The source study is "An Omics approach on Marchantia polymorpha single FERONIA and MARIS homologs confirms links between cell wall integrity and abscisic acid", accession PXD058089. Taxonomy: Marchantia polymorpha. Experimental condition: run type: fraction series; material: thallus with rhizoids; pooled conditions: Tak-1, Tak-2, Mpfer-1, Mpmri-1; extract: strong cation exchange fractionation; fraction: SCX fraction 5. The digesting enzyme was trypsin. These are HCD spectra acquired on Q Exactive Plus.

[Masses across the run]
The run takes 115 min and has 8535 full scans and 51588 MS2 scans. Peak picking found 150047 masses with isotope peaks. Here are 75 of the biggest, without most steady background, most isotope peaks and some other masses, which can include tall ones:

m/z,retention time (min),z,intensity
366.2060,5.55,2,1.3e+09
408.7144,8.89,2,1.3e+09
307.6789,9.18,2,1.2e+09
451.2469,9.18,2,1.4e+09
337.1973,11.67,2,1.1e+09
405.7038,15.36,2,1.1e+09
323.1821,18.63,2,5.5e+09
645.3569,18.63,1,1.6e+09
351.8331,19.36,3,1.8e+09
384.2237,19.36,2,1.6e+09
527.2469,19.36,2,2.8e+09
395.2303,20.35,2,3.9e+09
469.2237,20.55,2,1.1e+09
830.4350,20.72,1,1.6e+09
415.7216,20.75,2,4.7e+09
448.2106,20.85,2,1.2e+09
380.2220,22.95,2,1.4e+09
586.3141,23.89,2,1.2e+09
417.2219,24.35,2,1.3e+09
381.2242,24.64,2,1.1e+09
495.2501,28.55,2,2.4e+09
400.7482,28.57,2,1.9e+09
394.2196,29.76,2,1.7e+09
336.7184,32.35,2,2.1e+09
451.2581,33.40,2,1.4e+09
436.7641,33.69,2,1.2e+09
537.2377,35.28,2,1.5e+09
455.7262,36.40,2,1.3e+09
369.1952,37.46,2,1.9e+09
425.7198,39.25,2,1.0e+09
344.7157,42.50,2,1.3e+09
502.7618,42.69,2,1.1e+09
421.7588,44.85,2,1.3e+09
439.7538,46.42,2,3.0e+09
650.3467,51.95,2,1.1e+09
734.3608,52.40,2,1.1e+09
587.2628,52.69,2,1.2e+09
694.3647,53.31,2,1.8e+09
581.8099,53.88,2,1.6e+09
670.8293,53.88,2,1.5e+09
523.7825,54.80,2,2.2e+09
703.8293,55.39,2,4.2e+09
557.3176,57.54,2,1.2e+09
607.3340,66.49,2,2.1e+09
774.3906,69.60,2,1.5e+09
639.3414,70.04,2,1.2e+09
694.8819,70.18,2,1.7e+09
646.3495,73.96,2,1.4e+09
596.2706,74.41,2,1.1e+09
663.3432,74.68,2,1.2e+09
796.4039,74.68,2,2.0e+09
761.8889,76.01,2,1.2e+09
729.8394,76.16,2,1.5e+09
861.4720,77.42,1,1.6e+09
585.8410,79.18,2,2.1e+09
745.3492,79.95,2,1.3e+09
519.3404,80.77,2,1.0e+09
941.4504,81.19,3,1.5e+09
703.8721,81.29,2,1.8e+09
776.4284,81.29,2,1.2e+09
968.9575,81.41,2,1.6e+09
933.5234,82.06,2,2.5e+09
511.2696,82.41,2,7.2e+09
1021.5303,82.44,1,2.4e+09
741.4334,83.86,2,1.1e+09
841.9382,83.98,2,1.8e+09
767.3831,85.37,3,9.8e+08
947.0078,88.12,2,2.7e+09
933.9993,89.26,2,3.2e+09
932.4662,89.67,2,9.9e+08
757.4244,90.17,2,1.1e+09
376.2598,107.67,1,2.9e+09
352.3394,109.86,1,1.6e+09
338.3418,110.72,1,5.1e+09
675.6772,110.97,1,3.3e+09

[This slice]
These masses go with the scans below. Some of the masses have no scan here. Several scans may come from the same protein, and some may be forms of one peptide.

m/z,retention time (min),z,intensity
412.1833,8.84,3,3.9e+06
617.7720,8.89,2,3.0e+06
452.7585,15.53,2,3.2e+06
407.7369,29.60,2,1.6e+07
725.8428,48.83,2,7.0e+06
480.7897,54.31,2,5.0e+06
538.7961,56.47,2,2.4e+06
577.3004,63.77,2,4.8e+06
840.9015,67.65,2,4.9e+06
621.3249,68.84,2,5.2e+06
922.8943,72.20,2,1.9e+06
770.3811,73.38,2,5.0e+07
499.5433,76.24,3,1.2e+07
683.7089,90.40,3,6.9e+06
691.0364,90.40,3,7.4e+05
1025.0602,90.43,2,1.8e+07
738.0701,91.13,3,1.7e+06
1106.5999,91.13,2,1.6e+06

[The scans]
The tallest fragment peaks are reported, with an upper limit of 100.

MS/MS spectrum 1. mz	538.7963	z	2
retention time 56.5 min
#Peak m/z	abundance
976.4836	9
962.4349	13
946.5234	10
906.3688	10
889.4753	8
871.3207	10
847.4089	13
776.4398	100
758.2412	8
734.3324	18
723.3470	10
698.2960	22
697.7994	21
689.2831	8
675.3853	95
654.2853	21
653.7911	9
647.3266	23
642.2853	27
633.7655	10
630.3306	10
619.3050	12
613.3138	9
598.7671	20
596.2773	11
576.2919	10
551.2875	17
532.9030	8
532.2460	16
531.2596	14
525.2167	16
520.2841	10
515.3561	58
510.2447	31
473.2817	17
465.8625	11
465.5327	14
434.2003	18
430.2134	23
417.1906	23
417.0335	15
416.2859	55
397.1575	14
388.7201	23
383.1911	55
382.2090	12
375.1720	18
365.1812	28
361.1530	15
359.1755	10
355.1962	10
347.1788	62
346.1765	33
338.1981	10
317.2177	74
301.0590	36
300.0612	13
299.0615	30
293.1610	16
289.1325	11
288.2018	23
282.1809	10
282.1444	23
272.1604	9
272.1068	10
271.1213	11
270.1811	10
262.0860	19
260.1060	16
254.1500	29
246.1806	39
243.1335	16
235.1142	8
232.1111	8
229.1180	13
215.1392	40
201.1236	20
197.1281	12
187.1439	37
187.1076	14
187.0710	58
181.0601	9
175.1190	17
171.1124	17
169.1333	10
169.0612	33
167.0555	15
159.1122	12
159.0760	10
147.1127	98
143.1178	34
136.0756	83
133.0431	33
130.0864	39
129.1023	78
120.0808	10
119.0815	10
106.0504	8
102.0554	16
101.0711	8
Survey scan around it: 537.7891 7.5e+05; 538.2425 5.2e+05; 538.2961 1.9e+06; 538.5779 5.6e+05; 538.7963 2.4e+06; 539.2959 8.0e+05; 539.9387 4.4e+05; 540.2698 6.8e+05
Best hit: EGLTC[Carbamidomethyl]VVAVK isolated at M+1, probability 99%
Source protein: DNA topoisomerase 2 (AXG93_3818s1220, A0A176VGU6)
Ions assigned:
102.06,a1
129.10,y1-H2O
130.09,y1-NH3
133.04,Imm-C(cam)
147.11,y1
159.08,a2
169.06,b2-H2O
187.07,b2
246.18,y2
270.18,int(VVA)
272.16,a3
282.14,b3-H2O
317.22,y3
338.20,y6 2+
359.18,int(C[Carbamidomethyl]VV)
361.15,int(TC[Carbamidomethyl]V)
375.17,int(LTC[Carbamidomethyl])
383.19,b4-H2O
388.72,y7 2+
416.29,y4
430.21,int(C[Carbamidomethyl]VVA)
515.36,y5
642.29,b6-H2O
675.39,y6
776.44,y7

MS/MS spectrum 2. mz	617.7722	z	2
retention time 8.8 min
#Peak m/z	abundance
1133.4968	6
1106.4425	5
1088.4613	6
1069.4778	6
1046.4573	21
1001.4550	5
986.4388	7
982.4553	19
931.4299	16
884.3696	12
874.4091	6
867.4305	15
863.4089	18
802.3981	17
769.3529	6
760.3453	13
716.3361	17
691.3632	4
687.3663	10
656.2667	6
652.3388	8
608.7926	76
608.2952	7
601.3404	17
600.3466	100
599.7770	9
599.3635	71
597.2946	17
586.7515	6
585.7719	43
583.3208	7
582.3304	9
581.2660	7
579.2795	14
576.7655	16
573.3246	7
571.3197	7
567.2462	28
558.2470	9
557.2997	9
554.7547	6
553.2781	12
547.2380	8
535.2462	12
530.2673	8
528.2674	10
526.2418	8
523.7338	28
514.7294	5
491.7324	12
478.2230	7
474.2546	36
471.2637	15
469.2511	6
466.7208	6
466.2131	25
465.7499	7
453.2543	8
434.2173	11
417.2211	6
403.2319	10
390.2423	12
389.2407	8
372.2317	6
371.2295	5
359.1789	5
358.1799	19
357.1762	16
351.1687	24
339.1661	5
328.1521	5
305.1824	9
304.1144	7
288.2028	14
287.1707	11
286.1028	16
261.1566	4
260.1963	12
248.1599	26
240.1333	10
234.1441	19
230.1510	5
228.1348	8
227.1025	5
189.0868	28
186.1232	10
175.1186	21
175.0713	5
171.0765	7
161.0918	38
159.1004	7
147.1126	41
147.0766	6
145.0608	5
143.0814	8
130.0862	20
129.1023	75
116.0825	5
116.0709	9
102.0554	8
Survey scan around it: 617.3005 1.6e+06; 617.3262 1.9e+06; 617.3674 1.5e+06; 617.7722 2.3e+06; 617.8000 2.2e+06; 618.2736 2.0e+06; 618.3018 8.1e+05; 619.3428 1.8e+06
Best hit: TSDGGTHLDGM[Oxidation]K, probability 99%
Source protein: DNA topoisomerase 2 (AXG93_3818s1220, A0A176VGU6)
Ions assigned:
129.10,y1-H2O
130.09,y1-NH3
147.11,y1
161.09,a2
171.08,b2-H2O
189.09,b2
230.15,y2-CH4SO
286.10,b3-H2O
287.17,y3-CH4SO
304.11,b3
351.17,y3
434.22,y9-CH4SO 2+
466.21,y9 2+
491.73,y10-CH4SO 2+
514.73,y10-H2O 2+
523.73,y10 2+
535.25,y11-CH4SO 2+
558.25,y11-H2O 2+
567.25,y11 2+
579.28,y5
585.77,precursor-CH4SO 2+
652.34,y6-CH4SO
656.27,b7
716.34,y6
769.35,b8
867.43,y9-CH4SO
874.41,y8
884.37,b9
931.43,y9
982.46,y10-CH4SO
1046.46,y10
1133.50,y11

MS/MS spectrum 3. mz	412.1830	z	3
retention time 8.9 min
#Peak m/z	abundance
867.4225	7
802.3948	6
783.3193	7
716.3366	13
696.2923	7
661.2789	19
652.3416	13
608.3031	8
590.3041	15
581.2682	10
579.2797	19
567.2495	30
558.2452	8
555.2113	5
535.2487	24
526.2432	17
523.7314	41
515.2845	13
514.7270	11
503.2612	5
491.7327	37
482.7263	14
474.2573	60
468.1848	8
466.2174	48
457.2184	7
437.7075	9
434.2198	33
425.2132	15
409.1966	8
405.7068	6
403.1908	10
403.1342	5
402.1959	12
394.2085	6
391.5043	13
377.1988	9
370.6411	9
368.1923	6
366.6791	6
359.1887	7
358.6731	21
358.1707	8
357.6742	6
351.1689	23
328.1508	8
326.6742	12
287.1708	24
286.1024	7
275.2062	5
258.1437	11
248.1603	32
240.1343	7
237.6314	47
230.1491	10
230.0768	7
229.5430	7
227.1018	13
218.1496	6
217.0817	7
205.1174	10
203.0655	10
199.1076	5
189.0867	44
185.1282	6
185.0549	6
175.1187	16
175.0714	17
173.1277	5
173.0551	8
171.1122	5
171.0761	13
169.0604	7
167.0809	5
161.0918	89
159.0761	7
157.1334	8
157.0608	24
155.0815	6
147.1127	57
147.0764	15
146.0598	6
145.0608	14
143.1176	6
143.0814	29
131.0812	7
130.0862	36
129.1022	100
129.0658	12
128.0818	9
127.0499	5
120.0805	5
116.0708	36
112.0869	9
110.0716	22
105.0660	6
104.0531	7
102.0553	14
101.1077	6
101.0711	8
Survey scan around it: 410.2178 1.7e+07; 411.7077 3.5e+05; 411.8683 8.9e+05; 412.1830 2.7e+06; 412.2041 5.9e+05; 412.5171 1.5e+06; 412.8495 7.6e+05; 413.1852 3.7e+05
The same neutral mass as scan 2, at another charge and at about the same time. Recurring here: scan 2's b2, y1, y3, y5, y6, y9 2+, y10 2+ and y11 2+.
Best hit: TSDGGTHLDGM[Oxidation]K, probability 99%
Source protein: DNA topoisomerase 2 (AXG93_3818s1220, A0A176VGU6)
Ions assigned:
101.11,Imm-K
104.05,Imm-M
110.07,Imm-H
129.10,y1-H2O
130.09,y1-NH3
147.11,y1
161.09,a2
171.08,b2-H2O
189.09,b2
230.08,int(DGG)
230.15,y2-CH4SO
286.10,b3-H2O
287.17,y3-CH4SO
326.67,y6-CH4SO 2+
351.17,y3
358.67,y6 2+
377.20,y7-CH4SO 2+
402.20,y4-CH4SO
405.71,y8-CH4SO 2+
409.20,y7 2+
434.22,y9-CH4SO 2+
437.71,y8 2+
466.22,y9 2+
491.73,y10-CH4SO 2+
514.73,y10-H2O 2+
515.28,y5-CH4SO
523.73,y10 2+
535.25,y11-CH4SO 2+
558.25,y11-H2O 2+
567.25,y11 2+
579.28,y5
652.34,y6-CH4SO
716.34,y6

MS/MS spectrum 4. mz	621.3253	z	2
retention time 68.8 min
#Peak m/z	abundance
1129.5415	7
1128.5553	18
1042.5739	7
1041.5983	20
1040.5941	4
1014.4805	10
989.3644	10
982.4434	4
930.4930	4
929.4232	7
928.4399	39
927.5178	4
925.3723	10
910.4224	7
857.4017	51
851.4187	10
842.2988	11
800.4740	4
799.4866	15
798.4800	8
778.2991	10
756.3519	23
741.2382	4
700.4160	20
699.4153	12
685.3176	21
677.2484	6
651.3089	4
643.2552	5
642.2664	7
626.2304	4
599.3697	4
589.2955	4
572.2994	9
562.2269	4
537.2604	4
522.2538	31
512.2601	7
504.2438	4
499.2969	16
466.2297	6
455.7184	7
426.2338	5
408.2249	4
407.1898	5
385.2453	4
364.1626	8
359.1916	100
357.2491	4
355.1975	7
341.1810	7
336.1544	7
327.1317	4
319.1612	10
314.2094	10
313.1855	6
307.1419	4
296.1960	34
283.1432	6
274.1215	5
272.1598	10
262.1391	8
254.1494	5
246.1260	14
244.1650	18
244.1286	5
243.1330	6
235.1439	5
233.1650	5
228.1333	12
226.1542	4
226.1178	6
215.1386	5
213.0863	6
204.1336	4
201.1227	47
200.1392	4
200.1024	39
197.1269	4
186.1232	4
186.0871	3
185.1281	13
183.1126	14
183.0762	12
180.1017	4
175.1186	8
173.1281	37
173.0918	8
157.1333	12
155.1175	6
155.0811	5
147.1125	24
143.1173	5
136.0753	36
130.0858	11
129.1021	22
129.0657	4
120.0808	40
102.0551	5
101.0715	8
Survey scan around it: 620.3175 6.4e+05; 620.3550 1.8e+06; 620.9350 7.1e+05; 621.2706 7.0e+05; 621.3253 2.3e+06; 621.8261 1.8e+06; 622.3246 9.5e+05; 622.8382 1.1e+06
Best hit: LSLATAYYPDK, probability 99%
Source protein: Fe2OG dioxygenase domain-containing protein (AXG93_2407s1000, A0A176W4H6)
Ions assigned:
129.10,y1-H2O
130.09,y1-NH3
136.08,Imm-Y
147.11,y1
155.08,int(AT-H2O)
157.13,int(LA-CO)
173.09,int(AT)
173.13,a2
183.11,b2-H2O
185.13,int(LA)
201.12,b2
213.09,int(PD)
244.13,y2-H2O
254.15,int(SLA-H2O)
262.14,y2
272.16,int(SLA)
296.20,b3-H2O
314.21,b3
327.13,int(YY)
336.15,int(TAY)
341.18,y3-H2O
357.25,a4
359.19,y3
385.25,b4
407.19,int(ATAY)
455.72,y8-H2O 2+
504.24,y4-H2O
512.26,y9-H2O 2+
522.25,y4
685.32,y5
756.35,y6
857.40,y7
910.42,y8-H2O
928.44,y8
1128.56,y10
Probably co-isolated: AQLEVTVPQVR, charge 2, m/z 620.36; its peaks: y1 175.12, b2 200.10, b3 313.19, y4 499.30, y6 699.42, y7 798.48, y8 927.52

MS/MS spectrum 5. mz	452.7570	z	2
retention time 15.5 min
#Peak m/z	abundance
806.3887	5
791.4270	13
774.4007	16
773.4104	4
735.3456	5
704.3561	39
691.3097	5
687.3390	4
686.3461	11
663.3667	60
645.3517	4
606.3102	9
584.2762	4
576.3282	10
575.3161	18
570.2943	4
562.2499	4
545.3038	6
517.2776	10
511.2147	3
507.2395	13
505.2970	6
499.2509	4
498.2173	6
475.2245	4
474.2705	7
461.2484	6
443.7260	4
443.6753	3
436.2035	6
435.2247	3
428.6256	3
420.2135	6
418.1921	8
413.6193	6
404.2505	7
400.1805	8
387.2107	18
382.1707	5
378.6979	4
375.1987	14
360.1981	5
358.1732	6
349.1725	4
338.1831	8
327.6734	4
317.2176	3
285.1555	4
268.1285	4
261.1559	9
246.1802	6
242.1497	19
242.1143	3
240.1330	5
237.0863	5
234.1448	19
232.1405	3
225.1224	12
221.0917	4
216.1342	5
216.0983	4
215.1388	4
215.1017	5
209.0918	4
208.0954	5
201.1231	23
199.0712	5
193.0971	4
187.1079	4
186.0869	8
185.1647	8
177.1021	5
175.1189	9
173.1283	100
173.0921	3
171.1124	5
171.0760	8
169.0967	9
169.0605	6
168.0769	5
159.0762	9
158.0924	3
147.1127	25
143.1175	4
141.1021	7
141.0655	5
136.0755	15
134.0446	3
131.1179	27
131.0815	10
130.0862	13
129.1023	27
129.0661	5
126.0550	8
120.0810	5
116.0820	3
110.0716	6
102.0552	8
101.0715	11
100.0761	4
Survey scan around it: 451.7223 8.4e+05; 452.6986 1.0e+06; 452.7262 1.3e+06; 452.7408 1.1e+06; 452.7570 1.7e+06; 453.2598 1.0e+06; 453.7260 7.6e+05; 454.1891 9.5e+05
Best hit: IQSATSAVK, probability 99%
Source protein: ArsA/GET3 Anion-transporting ATPase-like domain-containing protein (Mp_3g10760, A0AAF6AZG9)
Ions assigned:
101.07,Imm-Q
129.10,y1-H2O
130.09,y1-NH3
147.11,y1
225.12,b2-NH3
242.15,b2
246.18,y2
317.22,y3
387.21,y8-H2O 2+
404.25,y4
505.30,y5
645.35,y7-H2O
663.37,y7
773.41,y8-H2O
774.40,y8-NH3
791.43,y8
Probably co-isolated: SLETVNGGK, charge 2, m/z 452.74; its peaks: b2 201.12, y3 261.16, y4 375.20, y6 575.32, y7 704.36

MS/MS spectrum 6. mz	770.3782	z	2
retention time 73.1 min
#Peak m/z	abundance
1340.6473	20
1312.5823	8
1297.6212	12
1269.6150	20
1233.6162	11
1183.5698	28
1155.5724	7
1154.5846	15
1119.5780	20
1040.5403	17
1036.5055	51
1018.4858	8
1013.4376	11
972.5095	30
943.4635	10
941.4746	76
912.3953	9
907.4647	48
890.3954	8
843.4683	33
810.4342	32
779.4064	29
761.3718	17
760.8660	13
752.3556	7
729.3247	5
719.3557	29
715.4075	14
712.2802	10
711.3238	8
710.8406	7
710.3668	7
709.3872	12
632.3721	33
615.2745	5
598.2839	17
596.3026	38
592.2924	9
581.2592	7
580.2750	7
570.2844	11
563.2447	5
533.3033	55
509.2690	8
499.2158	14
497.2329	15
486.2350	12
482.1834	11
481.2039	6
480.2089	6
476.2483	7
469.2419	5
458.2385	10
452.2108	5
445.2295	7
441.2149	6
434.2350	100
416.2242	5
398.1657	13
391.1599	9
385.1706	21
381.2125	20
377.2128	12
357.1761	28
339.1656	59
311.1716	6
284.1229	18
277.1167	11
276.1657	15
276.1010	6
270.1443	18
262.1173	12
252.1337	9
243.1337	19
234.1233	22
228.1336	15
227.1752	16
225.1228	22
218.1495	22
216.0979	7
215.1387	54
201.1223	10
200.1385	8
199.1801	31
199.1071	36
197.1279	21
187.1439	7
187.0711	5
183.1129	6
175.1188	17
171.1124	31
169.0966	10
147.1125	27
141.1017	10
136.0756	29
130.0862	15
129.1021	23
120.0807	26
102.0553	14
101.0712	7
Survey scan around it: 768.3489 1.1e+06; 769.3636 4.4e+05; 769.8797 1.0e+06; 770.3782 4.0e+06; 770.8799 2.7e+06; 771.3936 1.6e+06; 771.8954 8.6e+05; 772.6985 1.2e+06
Best hit: ELNFEQM[Oxidation]VVGTTR, probability 99%
Source protein: ArsA/GET3 Anion-transporting ATPase-like domain-containing protein (Mp_3g10760, A0AAF6AZG9)
Ions assigned:
101.07,Imm-Q
102.06,a1
120.08,Imm-F
175.12,y1
215.14,a2
225.12,b2-H2O
243.13,b2
276.17,y2
339.17,b3-H2O
357.18,b3
377.21,y3
391.16,int(NFE)
416.22,y4-H2O
434.24,y4
445.23,y8-H2O 2+
486.24,b4-H2O
533.30,y5
592.29,y10 2+
615.27,b5-H2O
632.37,y6
715.41,y7-CH4SO
761.37,precursor-H2O 2+
779.41,y7
843.47,y8-CH4SO
907.46,y8
972.51,y9-CH4SO
1036.51,y9
1119.58,y10-CH4SO
1183.57,y10
1233.62,y11-CH4SO
1297.62,y11
Probably co-isolated: TPADNVMTISQYAK, charge 2, m/z 769.88; its peaks: y1 147.11, b2 199.11, y2 218.15, b3 270.14, y3 381.21, b4 385.17, b5 499.22, y4 509.27, y5 596.30, b6 598.28, y6 709.39, b7 729.32, y7 810.43, y8 941.47, y9 1040.54, y10 1154.58, y11 1269.62, y12 1340.65

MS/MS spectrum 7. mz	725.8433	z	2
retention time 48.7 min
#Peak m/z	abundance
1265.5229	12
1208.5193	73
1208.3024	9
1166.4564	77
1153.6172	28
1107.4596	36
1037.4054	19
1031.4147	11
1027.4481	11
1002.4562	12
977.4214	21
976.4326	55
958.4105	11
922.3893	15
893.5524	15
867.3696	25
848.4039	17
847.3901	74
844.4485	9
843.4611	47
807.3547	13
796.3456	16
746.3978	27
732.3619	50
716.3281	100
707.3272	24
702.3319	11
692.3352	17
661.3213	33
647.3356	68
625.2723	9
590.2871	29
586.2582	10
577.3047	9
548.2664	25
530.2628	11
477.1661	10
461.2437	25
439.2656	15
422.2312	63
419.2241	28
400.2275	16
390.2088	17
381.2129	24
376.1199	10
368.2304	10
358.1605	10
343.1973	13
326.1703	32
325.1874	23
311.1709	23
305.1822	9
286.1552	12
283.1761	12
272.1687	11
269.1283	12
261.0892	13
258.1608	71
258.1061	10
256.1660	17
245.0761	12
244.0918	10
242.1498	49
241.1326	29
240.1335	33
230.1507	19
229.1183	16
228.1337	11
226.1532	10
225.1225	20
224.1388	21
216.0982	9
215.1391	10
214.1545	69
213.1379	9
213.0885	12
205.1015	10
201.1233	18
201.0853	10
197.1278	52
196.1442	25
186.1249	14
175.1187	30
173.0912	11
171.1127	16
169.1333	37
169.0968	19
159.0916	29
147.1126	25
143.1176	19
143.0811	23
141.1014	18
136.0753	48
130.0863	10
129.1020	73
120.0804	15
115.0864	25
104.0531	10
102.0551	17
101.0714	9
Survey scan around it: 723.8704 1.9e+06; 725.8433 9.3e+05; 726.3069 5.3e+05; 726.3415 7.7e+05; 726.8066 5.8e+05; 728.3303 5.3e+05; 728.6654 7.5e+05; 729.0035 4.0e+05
Best hit: QLTMEDAAEASQR isolated at M+1, probability 90%
Source protein: DNA topoisomerase 2 (AXG93_3818s1220, A0A176VGU6)
Ions assigned:
101.07,a1
102.06,Imm-E
104.05,Imm-M
175.12,y1
214.15,a2
224.14,b2-H2O
225.12,b2-NH3
242.15,b2
258.11,int(DAA)
325.19,b3-H2O
326.17,b3-NH3
343.20,b3
376.12,int(MED)
390.21,y3
461.24,y4
477.17,int(TMED)
586.26,b5-NH3
590.29,y5
661.32,y6
716.33,precursor-H2O 2+
732.36,y7
847.39,y8
976.43,y9
1208.52,y11

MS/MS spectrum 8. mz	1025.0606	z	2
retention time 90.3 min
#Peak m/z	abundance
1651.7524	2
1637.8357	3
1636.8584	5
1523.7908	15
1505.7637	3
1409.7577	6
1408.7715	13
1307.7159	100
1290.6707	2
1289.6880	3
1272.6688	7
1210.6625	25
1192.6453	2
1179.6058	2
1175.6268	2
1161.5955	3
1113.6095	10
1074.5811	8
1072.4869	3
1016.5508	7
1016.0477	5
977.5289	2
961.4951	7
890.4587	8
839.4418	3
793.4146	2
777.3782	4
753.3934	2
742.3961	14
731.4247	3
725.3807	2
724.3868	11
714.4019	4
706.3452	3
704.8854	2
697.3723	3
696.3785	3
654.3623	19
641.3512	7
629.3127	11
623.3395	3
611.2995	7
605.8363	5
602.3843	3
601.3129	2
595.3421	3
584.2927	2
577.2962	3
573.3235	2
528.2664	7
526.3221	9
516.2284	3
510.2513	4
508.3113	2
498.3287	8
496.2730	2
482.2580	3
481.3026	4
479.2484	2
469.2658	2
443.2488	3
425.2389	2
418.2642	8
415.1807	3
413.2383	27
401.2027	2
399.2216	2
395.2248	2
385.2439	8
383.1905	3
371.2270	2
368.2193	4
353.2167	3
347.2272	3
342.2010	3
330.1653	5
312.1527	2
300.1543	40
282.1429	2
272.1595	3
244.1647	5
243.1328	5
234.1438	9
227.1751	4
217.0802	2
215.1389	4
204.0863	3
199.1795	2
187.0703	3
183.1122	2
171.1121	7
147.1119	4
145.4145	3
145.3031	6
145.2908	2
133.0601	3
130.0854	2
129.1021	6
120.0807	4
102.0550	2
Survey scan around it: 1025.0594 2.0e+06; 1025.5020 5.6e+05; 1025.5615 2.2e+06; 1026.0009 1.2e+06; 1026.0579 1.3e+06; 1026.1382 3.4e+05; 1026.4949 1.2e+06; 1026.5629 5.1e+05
Best hit: LGELLDTPPPGLDEAIAISK, probability 99%
Source protein: ArsA/GET3 Anion-transporting ATPase-like domain-containing protein (Mp_3g10760, A0AAF6AZG9)
Ions assigned:
102.06,Imm-E
129.10,y1-H2O
130.09,y1-NH3
147.11,y1
171.11,b2
187.07,int(GE)
199.18,int(LL-CO)
215.14,int(EL-CO)
217.08,int(DT)
227.18,int(LL)
234.14,y2
243.13,int(EL)
272.16,a3
282.14,b3-H2O
300.15,b3
312.15,int(LDT-H2O)
330.17,int(LDT)
342.20,int(LLD)
347.23,y3
383.19,int(PGLD)
385.24,a4
395.22,b4-H2O
413.24,b4
415.18,int(GLDE)
418.26,y4
443.25,int(LLDT)
498.33,a5
508.31,b5-H2O
526.32,b5
577.30,int(PPPGLD)
602.38,y6
605.84,y12 2+
623.34,b6-H2O
641.35,b6
654.36,y13 2+
696.38,y14-NH3 2+
704.89,y14 2+
714.40,y7-NH3
724.39,b7-H2O
731.42,y7
742.40,b7
753.39,y15-H2O 2+
839.44,b8
1016.05,precursor-H2O 2+
1016.55,y10
1113.61,y11
1192.65,y12-H2O
1210.66,y12
1307.72,y13
1408.77,y14
1523.79,y15
1636.86,y16

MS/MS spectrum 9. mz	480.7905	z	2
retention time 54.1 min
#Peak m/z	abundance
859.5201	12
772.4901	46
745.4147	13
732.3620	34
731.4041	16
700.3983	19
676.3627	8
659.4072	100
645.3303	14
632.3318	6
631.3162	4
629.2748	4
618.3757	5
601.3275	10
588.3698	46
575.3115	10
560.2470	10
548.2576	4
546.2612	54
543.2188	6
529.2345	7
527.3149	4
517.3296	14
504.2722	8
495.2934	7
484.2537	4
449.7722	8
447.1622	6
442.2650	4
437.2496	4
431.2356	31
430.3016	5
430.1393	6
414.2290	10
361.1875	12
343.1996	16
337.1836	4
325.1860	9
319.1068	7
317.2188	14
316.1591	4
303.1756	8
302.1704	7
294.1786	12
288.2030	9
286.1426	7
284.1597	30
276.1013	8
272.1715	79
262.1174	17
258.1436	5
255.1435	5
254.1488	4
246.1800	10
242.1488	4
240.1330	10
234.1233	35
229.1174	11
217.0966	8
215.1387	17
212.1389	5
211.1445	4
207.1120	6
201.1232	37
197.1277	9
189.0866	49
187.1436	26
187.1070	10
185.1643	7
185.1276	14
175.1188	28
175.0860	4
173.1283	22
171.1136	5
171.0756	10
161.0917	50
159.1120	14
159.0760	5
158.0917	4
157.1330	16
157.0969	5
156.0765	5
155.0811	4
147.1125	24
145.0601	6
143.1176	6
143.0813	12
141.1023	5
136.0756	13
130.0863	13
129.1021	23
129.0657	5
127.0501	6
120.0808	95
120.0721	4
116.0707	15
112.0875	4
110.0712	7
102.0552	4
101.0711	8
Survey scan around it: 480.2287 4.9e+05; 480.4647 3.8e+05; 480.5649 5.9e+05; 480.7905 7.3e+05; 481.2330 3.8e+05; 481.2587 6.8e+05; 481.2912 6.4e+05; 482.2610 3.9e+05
Best hit: TSLAASLAVK, probability 99%
Source protein: ArsA/GET3 Anion-transporting ATPase-like domain-containing protein (Mp_3g10760, A0AAF6AZG9)
Ions assigned:
129.10,y1-H2O
130.09,y1-NH3
147.11,y1
161.09,a2
171.08,b2-H2O
189.09,b2
246.18,y2
284.16,b3-H2O
302.17,b3
317.22,y3
343.20,int(SLAA)
430.30,y4
517.33,y5
588.37,y6
659.41,y7
772.49,y8
859.52,y9

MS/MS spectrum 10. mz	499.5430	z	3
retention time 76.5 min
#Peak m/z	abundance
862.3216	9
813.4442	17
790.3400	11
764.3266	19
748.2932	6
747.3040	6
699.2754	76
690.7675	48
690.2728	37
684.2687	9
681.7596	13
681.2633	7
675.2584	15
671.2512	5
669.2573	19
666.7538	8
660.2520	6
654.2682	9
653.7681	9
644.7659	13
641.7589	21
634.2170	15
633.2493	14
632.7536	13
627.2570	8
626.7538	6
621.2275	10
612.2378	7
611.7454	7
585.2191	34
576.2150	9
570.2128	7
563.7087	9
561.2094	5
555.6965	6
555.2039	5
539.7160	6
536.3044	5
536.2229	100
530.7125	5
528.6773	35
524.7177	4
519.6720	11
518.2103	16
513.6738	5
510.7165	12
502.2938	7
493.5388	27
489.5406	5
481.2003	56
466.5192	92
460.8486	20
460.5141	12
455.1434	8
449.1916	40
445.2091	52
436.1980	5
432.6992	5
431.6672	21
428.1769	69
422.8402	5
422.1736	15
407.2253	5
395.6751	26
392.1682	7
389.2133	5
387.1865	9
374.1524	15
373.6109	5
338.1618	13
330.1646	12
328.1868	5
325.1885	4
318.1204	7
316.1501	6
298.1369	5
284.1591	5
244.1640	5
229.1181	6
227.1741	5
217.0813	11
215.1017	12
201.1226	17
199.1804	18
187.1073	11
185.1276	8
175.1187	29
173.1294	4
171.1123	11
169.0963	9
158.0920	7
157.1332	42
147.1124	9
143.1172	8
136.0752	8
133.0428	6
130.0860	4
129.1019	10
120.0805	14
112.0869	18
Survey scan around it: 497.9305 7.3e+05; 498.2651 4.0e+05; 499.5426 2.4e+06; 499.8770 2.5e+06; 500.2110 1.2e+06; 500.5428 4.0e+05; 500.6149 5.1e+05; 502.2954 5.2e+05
Best hit: not identified

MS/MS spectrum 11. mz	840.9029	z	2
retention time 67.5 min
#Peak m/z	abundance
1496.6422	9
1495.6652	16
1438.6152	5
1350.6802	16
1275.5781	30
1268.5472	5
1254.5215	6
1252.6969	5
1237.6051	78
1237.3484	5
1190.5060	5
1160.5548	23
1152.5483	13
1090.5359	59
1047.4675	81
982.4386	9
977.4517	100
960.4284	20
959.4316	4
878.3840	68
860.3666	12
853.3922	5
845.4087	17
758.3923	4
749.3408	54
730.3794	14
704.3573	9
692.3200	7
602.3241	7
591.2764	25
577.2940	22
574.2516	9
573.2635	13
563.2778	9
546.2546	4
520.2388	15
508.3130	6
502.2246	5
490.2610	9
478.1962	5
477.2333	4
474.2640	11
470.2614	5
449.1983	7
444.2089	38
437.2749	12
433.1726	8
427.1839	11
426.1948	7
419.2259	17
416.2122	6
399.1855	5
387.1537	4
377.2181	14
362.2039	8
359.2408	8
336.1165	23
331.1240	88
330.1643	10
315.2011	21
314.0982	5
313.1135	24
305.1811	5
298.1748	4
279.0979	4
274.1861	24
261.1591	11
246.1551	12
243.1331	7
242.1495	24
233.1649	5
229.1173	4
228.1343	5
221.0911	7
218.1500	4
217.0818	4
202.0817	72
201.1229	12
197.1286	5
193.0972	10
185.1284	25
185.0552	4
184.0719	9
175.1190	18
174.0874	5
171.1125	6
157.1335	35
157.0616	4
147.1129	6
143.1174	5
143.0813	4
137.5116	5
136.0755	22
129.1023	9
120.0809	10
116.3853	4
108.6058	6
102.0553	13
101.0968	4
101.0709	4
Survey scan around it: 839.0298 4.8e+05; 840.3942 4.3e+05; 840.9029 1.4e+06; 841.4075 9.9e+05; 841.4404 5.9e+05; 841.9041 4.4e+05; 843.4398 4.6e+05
Best hit: NSEIFIVEGDSAGGSAK, probability 90%
Source protein: DNA topoisomerase 2 (AXG93_3818s1220, A0A176VGU6)
Ions assigned:
102.06,Imm-E
120.08,Imm-F
129.10,y1-H2O
147.11,y1
174.09,a2
184.07,b2-H2O
185.06,b2-NH3
201.12,y2-NH3
202.08,b2
217.08,int(SE)
218.15,y2
229.12,int(VE)
233.16,int(IF-CO)
243.13,int(EI)
261.16,int(IF)
305.18,y3
313.11,b3-H2O
314.10,b3-NH3
330.16,int(SEI)
331.12,b3
362.20,y4
416.21,a4
419.23,y5
426.19,b4-H2O
427.18,b4-NH3
444.21,b4
477.23,int(SEIF)
490.26,y6
563.28,a5
573.26,b5-H2O
574.25,b5-NH3
577.29,y7
591.28,b5
692.32,y8
704.36,b6
749.34,y9
860.37,y10-H2O
878.38,y10
960.43,y11-NH3
977.45,y11
1090.54,y12
1237.61,y13
1350.68,y14

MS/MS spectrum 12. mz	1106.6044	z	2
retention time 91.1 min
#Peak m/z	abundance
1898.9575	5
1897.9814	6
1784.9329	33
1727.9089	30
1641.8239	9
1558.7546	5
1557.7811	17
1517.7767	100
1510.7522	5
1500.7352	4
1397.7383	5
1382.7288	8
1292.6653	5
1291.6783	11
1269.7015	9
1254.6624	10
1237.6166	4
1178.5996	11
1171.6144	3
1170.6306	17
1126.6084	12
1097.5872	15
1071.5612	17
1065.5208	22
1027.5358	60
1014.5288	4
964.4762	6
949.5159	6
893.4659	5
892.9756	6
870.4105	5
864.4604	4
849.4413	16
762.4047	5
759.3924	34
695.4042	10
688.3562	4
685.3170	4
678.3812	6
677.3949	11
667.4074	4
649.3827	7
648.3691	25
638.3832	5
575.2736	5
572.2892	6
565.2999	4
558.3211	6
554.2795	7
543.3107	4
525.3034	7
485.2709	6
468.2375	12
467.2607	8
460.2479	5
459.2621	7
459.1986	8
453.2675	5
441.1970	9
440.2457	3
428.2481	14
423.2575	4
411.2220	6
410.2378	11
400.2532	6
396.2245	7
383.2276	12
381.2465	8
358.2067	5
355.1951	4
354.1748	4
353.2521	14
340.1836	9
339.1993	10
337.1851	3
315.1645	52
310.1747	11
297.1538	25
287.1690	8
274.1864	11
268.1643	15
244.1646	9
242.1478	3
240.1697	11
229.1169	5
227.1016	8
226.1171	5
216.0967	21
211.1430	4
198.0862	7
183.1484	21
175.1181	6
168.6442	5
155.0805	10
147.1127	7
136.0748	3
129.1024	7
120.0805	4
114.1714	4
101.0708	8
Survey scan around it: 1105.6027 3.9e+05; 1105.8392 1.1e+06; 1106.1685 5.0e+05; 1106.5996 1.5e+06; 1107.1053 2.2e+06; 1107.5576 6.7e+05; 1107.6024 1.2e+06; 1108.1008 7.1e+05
Best hit: QSVIGPIPELITDSNPQLYK, probability 90%
Source protein: Fe2OG dioxygenase domain-containing protein (AXG93_2407s1000, A0A176W4H6)
Ions assigned:
101.07,a1
129.10,y1-H2O
136.07,Imm-Y
147.11,y1
155.08,int(GP)
183.15,int(PI-CO)
198.09,b2-H2O
211.14,int(PI)
216.10,b2
226.12,int(PQ)
227.10,int(PE)
242.15,int(QL)
268.16,int(IGP)
287.17,a3
297.15,b3-H2O
310.17,y2
315.16,b3
339.20,int(PQL)
340.18,int(IPE)
381.25,int(IGPI)
400.25,a4
410.24,b4-H2O
411.22,b4-NH3
423.26,y3
428.25,b4
453.27,int(IPEL)
467.26,b5-H2O
485.27,b5
565.30,b6-NH3
648.37,y5
667.41,a7
677.39,b7-H2O
678.38,b7-NH3
695.40,b7
759.39,y13 2+
762.40,y6
849.44,y7
864.46,y15 2+
892.98,y16 2+
949.52,y17 2+
964.48,y8
1065.52,y9
1097.59,precursor-H2O 2+
1178.60,y10
1291.68,y11
1517.78,y13
1727.91,y15
1784.93,y16

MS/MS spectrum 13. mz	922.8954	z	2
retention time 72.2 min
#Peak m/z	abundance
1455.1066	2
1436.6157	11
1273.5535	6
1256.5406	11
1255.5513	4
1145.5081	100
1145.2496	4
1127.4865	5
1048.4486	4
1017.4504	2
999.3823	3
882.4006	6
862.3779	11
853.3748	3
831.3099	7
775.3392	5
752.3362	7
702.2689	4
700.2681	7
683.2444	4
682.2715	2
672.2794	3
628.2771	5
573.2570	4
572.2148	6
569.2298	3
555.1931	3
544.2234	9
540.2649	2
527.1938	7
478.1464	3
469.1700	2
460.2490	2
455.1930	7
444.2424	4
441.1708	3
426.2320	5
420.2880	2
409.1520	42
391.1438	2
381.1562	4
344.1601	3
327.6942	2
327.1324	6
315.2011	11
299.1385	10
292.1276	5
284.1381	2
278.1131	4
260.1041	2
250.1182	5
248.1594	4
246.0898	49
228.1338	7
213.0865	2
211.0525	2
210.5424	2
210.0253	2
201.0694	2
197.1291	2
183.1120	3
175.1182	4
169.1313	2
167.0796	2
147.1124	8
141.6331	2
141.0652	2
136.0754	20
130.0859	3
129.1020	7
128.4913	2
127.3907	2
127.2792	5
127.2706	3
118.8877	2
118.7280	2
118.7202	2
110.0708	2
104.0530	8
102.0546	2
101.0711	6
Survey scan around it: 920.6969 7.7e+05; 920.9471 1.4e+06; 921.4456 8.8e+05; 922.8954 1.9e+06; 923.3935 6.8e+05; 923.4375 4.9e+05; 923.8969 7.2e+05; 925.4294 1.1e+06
Best hit: MNYYQPWSSEDEPAK, probability 99%
Source protein: Fe2OG dioxygenase domain-containing protein (AXG93_2407s1000, A0A176W4H6)
Ions assigned:
101.07,Imm-Q
102.05,Imm-E
104.05,Imm-M
129.10,y1-H2O
130.09,y1-NH3
136.08,Imm-Y
147.11,y1
246.09,b2
250.12,int(NY-CO)
278.11,int(NY)
284.14,int(PW)
292.13,int(YQ)
299.14,int(YY-CO)
315.20,y3
327.13,int(YY)
381.16,a3
391.14,b3-H2O
409.15,b3
426.23,y4-H2O
444.24,y4
455.19,int(YYQ)
544.22,a4
555.19,b4-NH3
569.23,int(NYYQ)
572.21,b4
573.26,y10 2+
628.28,y11-H2O 2+
672.28,a5
682.27,b5-H2O
683.24,b5-NH3
700.27,b5
702.27,int(PWSSED)
775.34,y7
862.38,y8
1048.45,y9
1127.49,y10-H2O
1145.51,y10
1255.55,y11-H2O
1256.54,y11-NH3
1273.55,y11
1436.62,y12

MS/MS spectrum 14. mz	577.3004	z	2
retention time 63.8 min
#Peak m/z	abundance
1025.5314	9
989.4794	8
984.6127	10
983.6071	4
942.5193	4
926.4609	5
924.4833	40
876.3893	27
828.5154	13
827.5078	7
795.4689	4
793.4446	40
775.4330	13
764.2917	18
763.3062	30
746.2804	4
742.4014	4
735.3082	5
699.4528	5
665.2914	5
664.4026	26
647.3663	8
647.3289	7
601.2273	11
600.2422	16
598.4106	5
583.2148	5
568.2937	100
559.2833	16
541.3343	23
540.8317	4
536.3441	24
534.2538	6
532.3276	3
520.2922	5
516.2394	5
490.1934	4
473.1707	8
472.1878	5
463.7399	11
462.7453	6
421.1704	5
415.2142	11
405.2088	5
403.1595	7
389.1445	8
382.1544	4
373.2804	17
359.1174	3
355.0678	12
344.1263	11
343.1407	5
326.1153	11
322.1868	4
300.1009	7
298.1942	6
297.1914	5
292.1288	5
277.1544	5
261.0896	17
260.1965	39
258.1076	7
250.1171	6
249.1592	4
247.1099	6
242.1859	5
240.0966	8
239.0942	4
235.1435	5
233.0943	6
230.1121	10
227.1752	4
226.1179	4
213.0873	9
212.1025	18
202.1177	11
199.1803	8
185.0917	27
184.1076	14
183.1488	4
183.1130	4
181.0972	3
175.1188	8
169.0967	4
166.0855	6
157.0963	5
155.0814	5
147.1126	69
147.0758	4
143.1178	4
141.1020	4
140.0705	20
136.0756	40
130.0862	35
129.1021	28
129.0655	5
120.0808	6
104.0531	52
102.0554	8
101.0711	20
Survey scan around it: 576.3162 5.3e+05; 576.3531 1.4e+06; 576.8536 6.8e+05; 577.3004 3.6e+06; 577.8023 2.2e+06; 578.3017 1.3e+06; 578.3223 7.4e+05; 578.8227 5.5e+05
Best hit: QTMEQYLIK, probability 99%
Source protein: Fe2OG dioxygenase domain-containing protein (AXG93_2407s1000, A0A176W4H6)
Ions assigned:
101.07,a1
102.06,Imm-E
104.05,Imm-M
129.10,y1-H2O
130.09,y1-NH3
136.08,Imm-Y
147.11,y1
199.18,int(LI-CO)
202.12,a2
212.10,b2-H2O
213.09,b2-NH3
227.18,int(LI)
230.11,b2
233.09,int(TM)
240.10,int(EQ-H2O)
242.19,y2-H2O
249.16,int(YL-CO)
258.11,int(EQ)
260.20,y2
261.09,int(ME)
277.15,int(YL)
292.13,int(QY)
343.14,b3-H2O
344.13,b3-NH3
373.28,y3
403.16,int(EQY-H2O)
421.17,int(EQY)
462.75,y7 2+
472.19,b4-H2O
473.17,b4-NH3
490.19,b4
534.25,int(EQYL)
536.34,y4
568.29,precursor-H2O 2+
600.24,b5-H2O
601.23,b5-NH3
664.40,y5
763.31,b6-H2O
764.29,b6-NH3
775.43,y6-H2O
793.44,y6
876.39,b7-H2O
924.48,y7
989.48,b8-H2O
1025.53,y8

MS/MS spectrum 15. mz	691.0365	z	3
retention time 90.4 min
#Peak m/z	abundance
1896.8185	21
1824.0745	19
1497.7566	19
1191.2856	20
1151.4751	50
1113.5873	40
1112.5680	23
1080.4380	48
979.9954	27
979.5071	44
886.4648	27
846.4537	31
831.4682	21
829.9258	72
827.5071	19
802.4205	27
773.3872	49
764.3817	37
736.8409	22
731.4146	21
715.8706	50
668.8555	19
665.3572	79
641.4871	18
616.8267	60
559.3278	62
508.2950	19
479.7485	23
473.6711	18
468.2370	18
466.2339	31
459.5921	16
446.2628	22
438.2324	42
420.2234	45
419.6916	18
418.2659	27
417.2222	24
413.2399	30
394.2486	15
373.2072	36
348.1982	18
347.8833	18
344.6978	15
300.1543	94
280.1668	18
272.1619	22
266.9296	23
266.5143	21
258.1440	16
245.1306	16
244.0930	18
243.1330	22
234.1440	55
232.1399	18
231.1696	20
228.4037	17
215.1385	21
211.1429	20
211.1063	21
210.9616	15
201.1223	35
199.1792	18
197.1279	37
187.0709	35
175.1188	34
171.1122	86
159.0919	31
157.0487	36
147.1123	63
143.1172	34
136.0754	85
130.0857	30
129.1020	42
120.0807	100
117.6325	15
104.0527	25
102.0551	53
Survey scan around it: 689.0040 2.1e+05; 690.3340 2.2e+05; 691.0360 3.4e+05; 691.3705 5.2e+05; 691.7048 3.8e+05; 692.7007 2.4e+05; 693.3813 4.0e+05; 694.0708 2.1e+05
Best hit: no peptide assigned

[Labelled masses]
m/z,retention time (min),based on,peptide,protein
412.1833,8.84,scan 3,TSDGGTHLDGM[Oxidation]K,DNA topoisomerase 2 (A0A176VGU6)
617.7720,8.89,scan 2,TSDGGTHLDGM[Oxidation]K,DNA topoisomerase 2 (A0A176VGU6)
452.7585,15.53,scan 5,IQSATSAVK,ArsA/GET3 Anion-transporting ATPase-like domain-containing protein (A0AAF6AZG9)
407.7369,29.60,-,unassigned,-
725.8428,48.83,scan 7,QLTMEDAAEASQR isolated at M+1,DNA topoisomerase 2 (A0A176VGU6)
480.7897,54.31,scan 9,TSLAASLAVK,ArsA/GET3 Anion-transporting ATPase-like domain-containing protein (A0AAF6AZG9)
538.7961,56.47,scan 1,EGLTC[Carbamidomethyl]VVAVK isolated at M+1,DNA topoisomerase 2 (A0A176VGU6)
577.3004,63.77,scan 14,QTMEQYLIK,Fe2OG dioxygenase domain-containing protein (A0A176W4H6)
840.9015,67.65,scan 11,NSEIFIVEGDSAGGSAK,DNA topoisomerase 2 (A0A176VGU6)
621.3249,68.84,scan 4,LSLATAYYPDK,Fe2OG dioxygenase domain-containing protein (A0A176W4H6)
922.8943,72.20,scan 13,MNYYQPWSSEDEPAK,Fe2OG dioxygenase domain-containing protein (A0A176W4H6)
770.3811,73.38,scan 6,ELNFEQM[Oxidation]VVGTTR,ArsA/GET3 Anion-transporting ATPase-like domain-containing protein (A0AAF6AZG9)
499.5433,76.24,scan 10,unassigned,-
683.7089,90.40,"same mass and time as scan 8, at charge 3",LGELLDTPPPGLDEAIAISK,ArsA/GET3 Anion-transporting ATPase-like domain-containing protein (A0AAF6AZG9)
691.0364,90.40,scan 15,unassigned,-
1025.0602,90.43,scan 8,LGELLDTPPPGLDEAIAISK,ArsA/GET3 Anion-transporting ATPase-like domain-containing protein (A0AAF6AZG9)
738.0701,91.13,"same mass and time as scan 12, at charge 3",QSVIGPIPELITDSNPQLYK,Fe2OG dioxygenase domain-containing protein (A0A176W4H6)
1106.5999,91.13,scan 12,QSVIGPIPELITDSNPQLYK,Fe2OG dioxygenase domain-containing protein (A0A176W4H6)

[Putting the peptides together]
- Scans 1, 2, 3, 7 and 11: 4 peptides of DNA topoisomerase 2 (AXG93_3818s1220, A0A176VGU6). These scans cover residues 447-458, 489-498, 589-605 and 749-761 of its 791 residues.
- Scans 4, 12, 13 and 14: 4 peptides of Fe2OG dioxygenase domain-containing protein (AXG93_2407s1000, A0A176W4H6). These scans cover residues 148-156, 196-210 and 285-315 of its 345 residues.
- Scans 5, 6, 8 and 9: 4 peptides of ArsA/GET3 Anion-transporting ATPase-like domain-containing protein (Mp_3g10760, A0AAF6AZG9). These scans cover residues 118-130, 144-153, 242-261 and 311-319 of its 454 residues.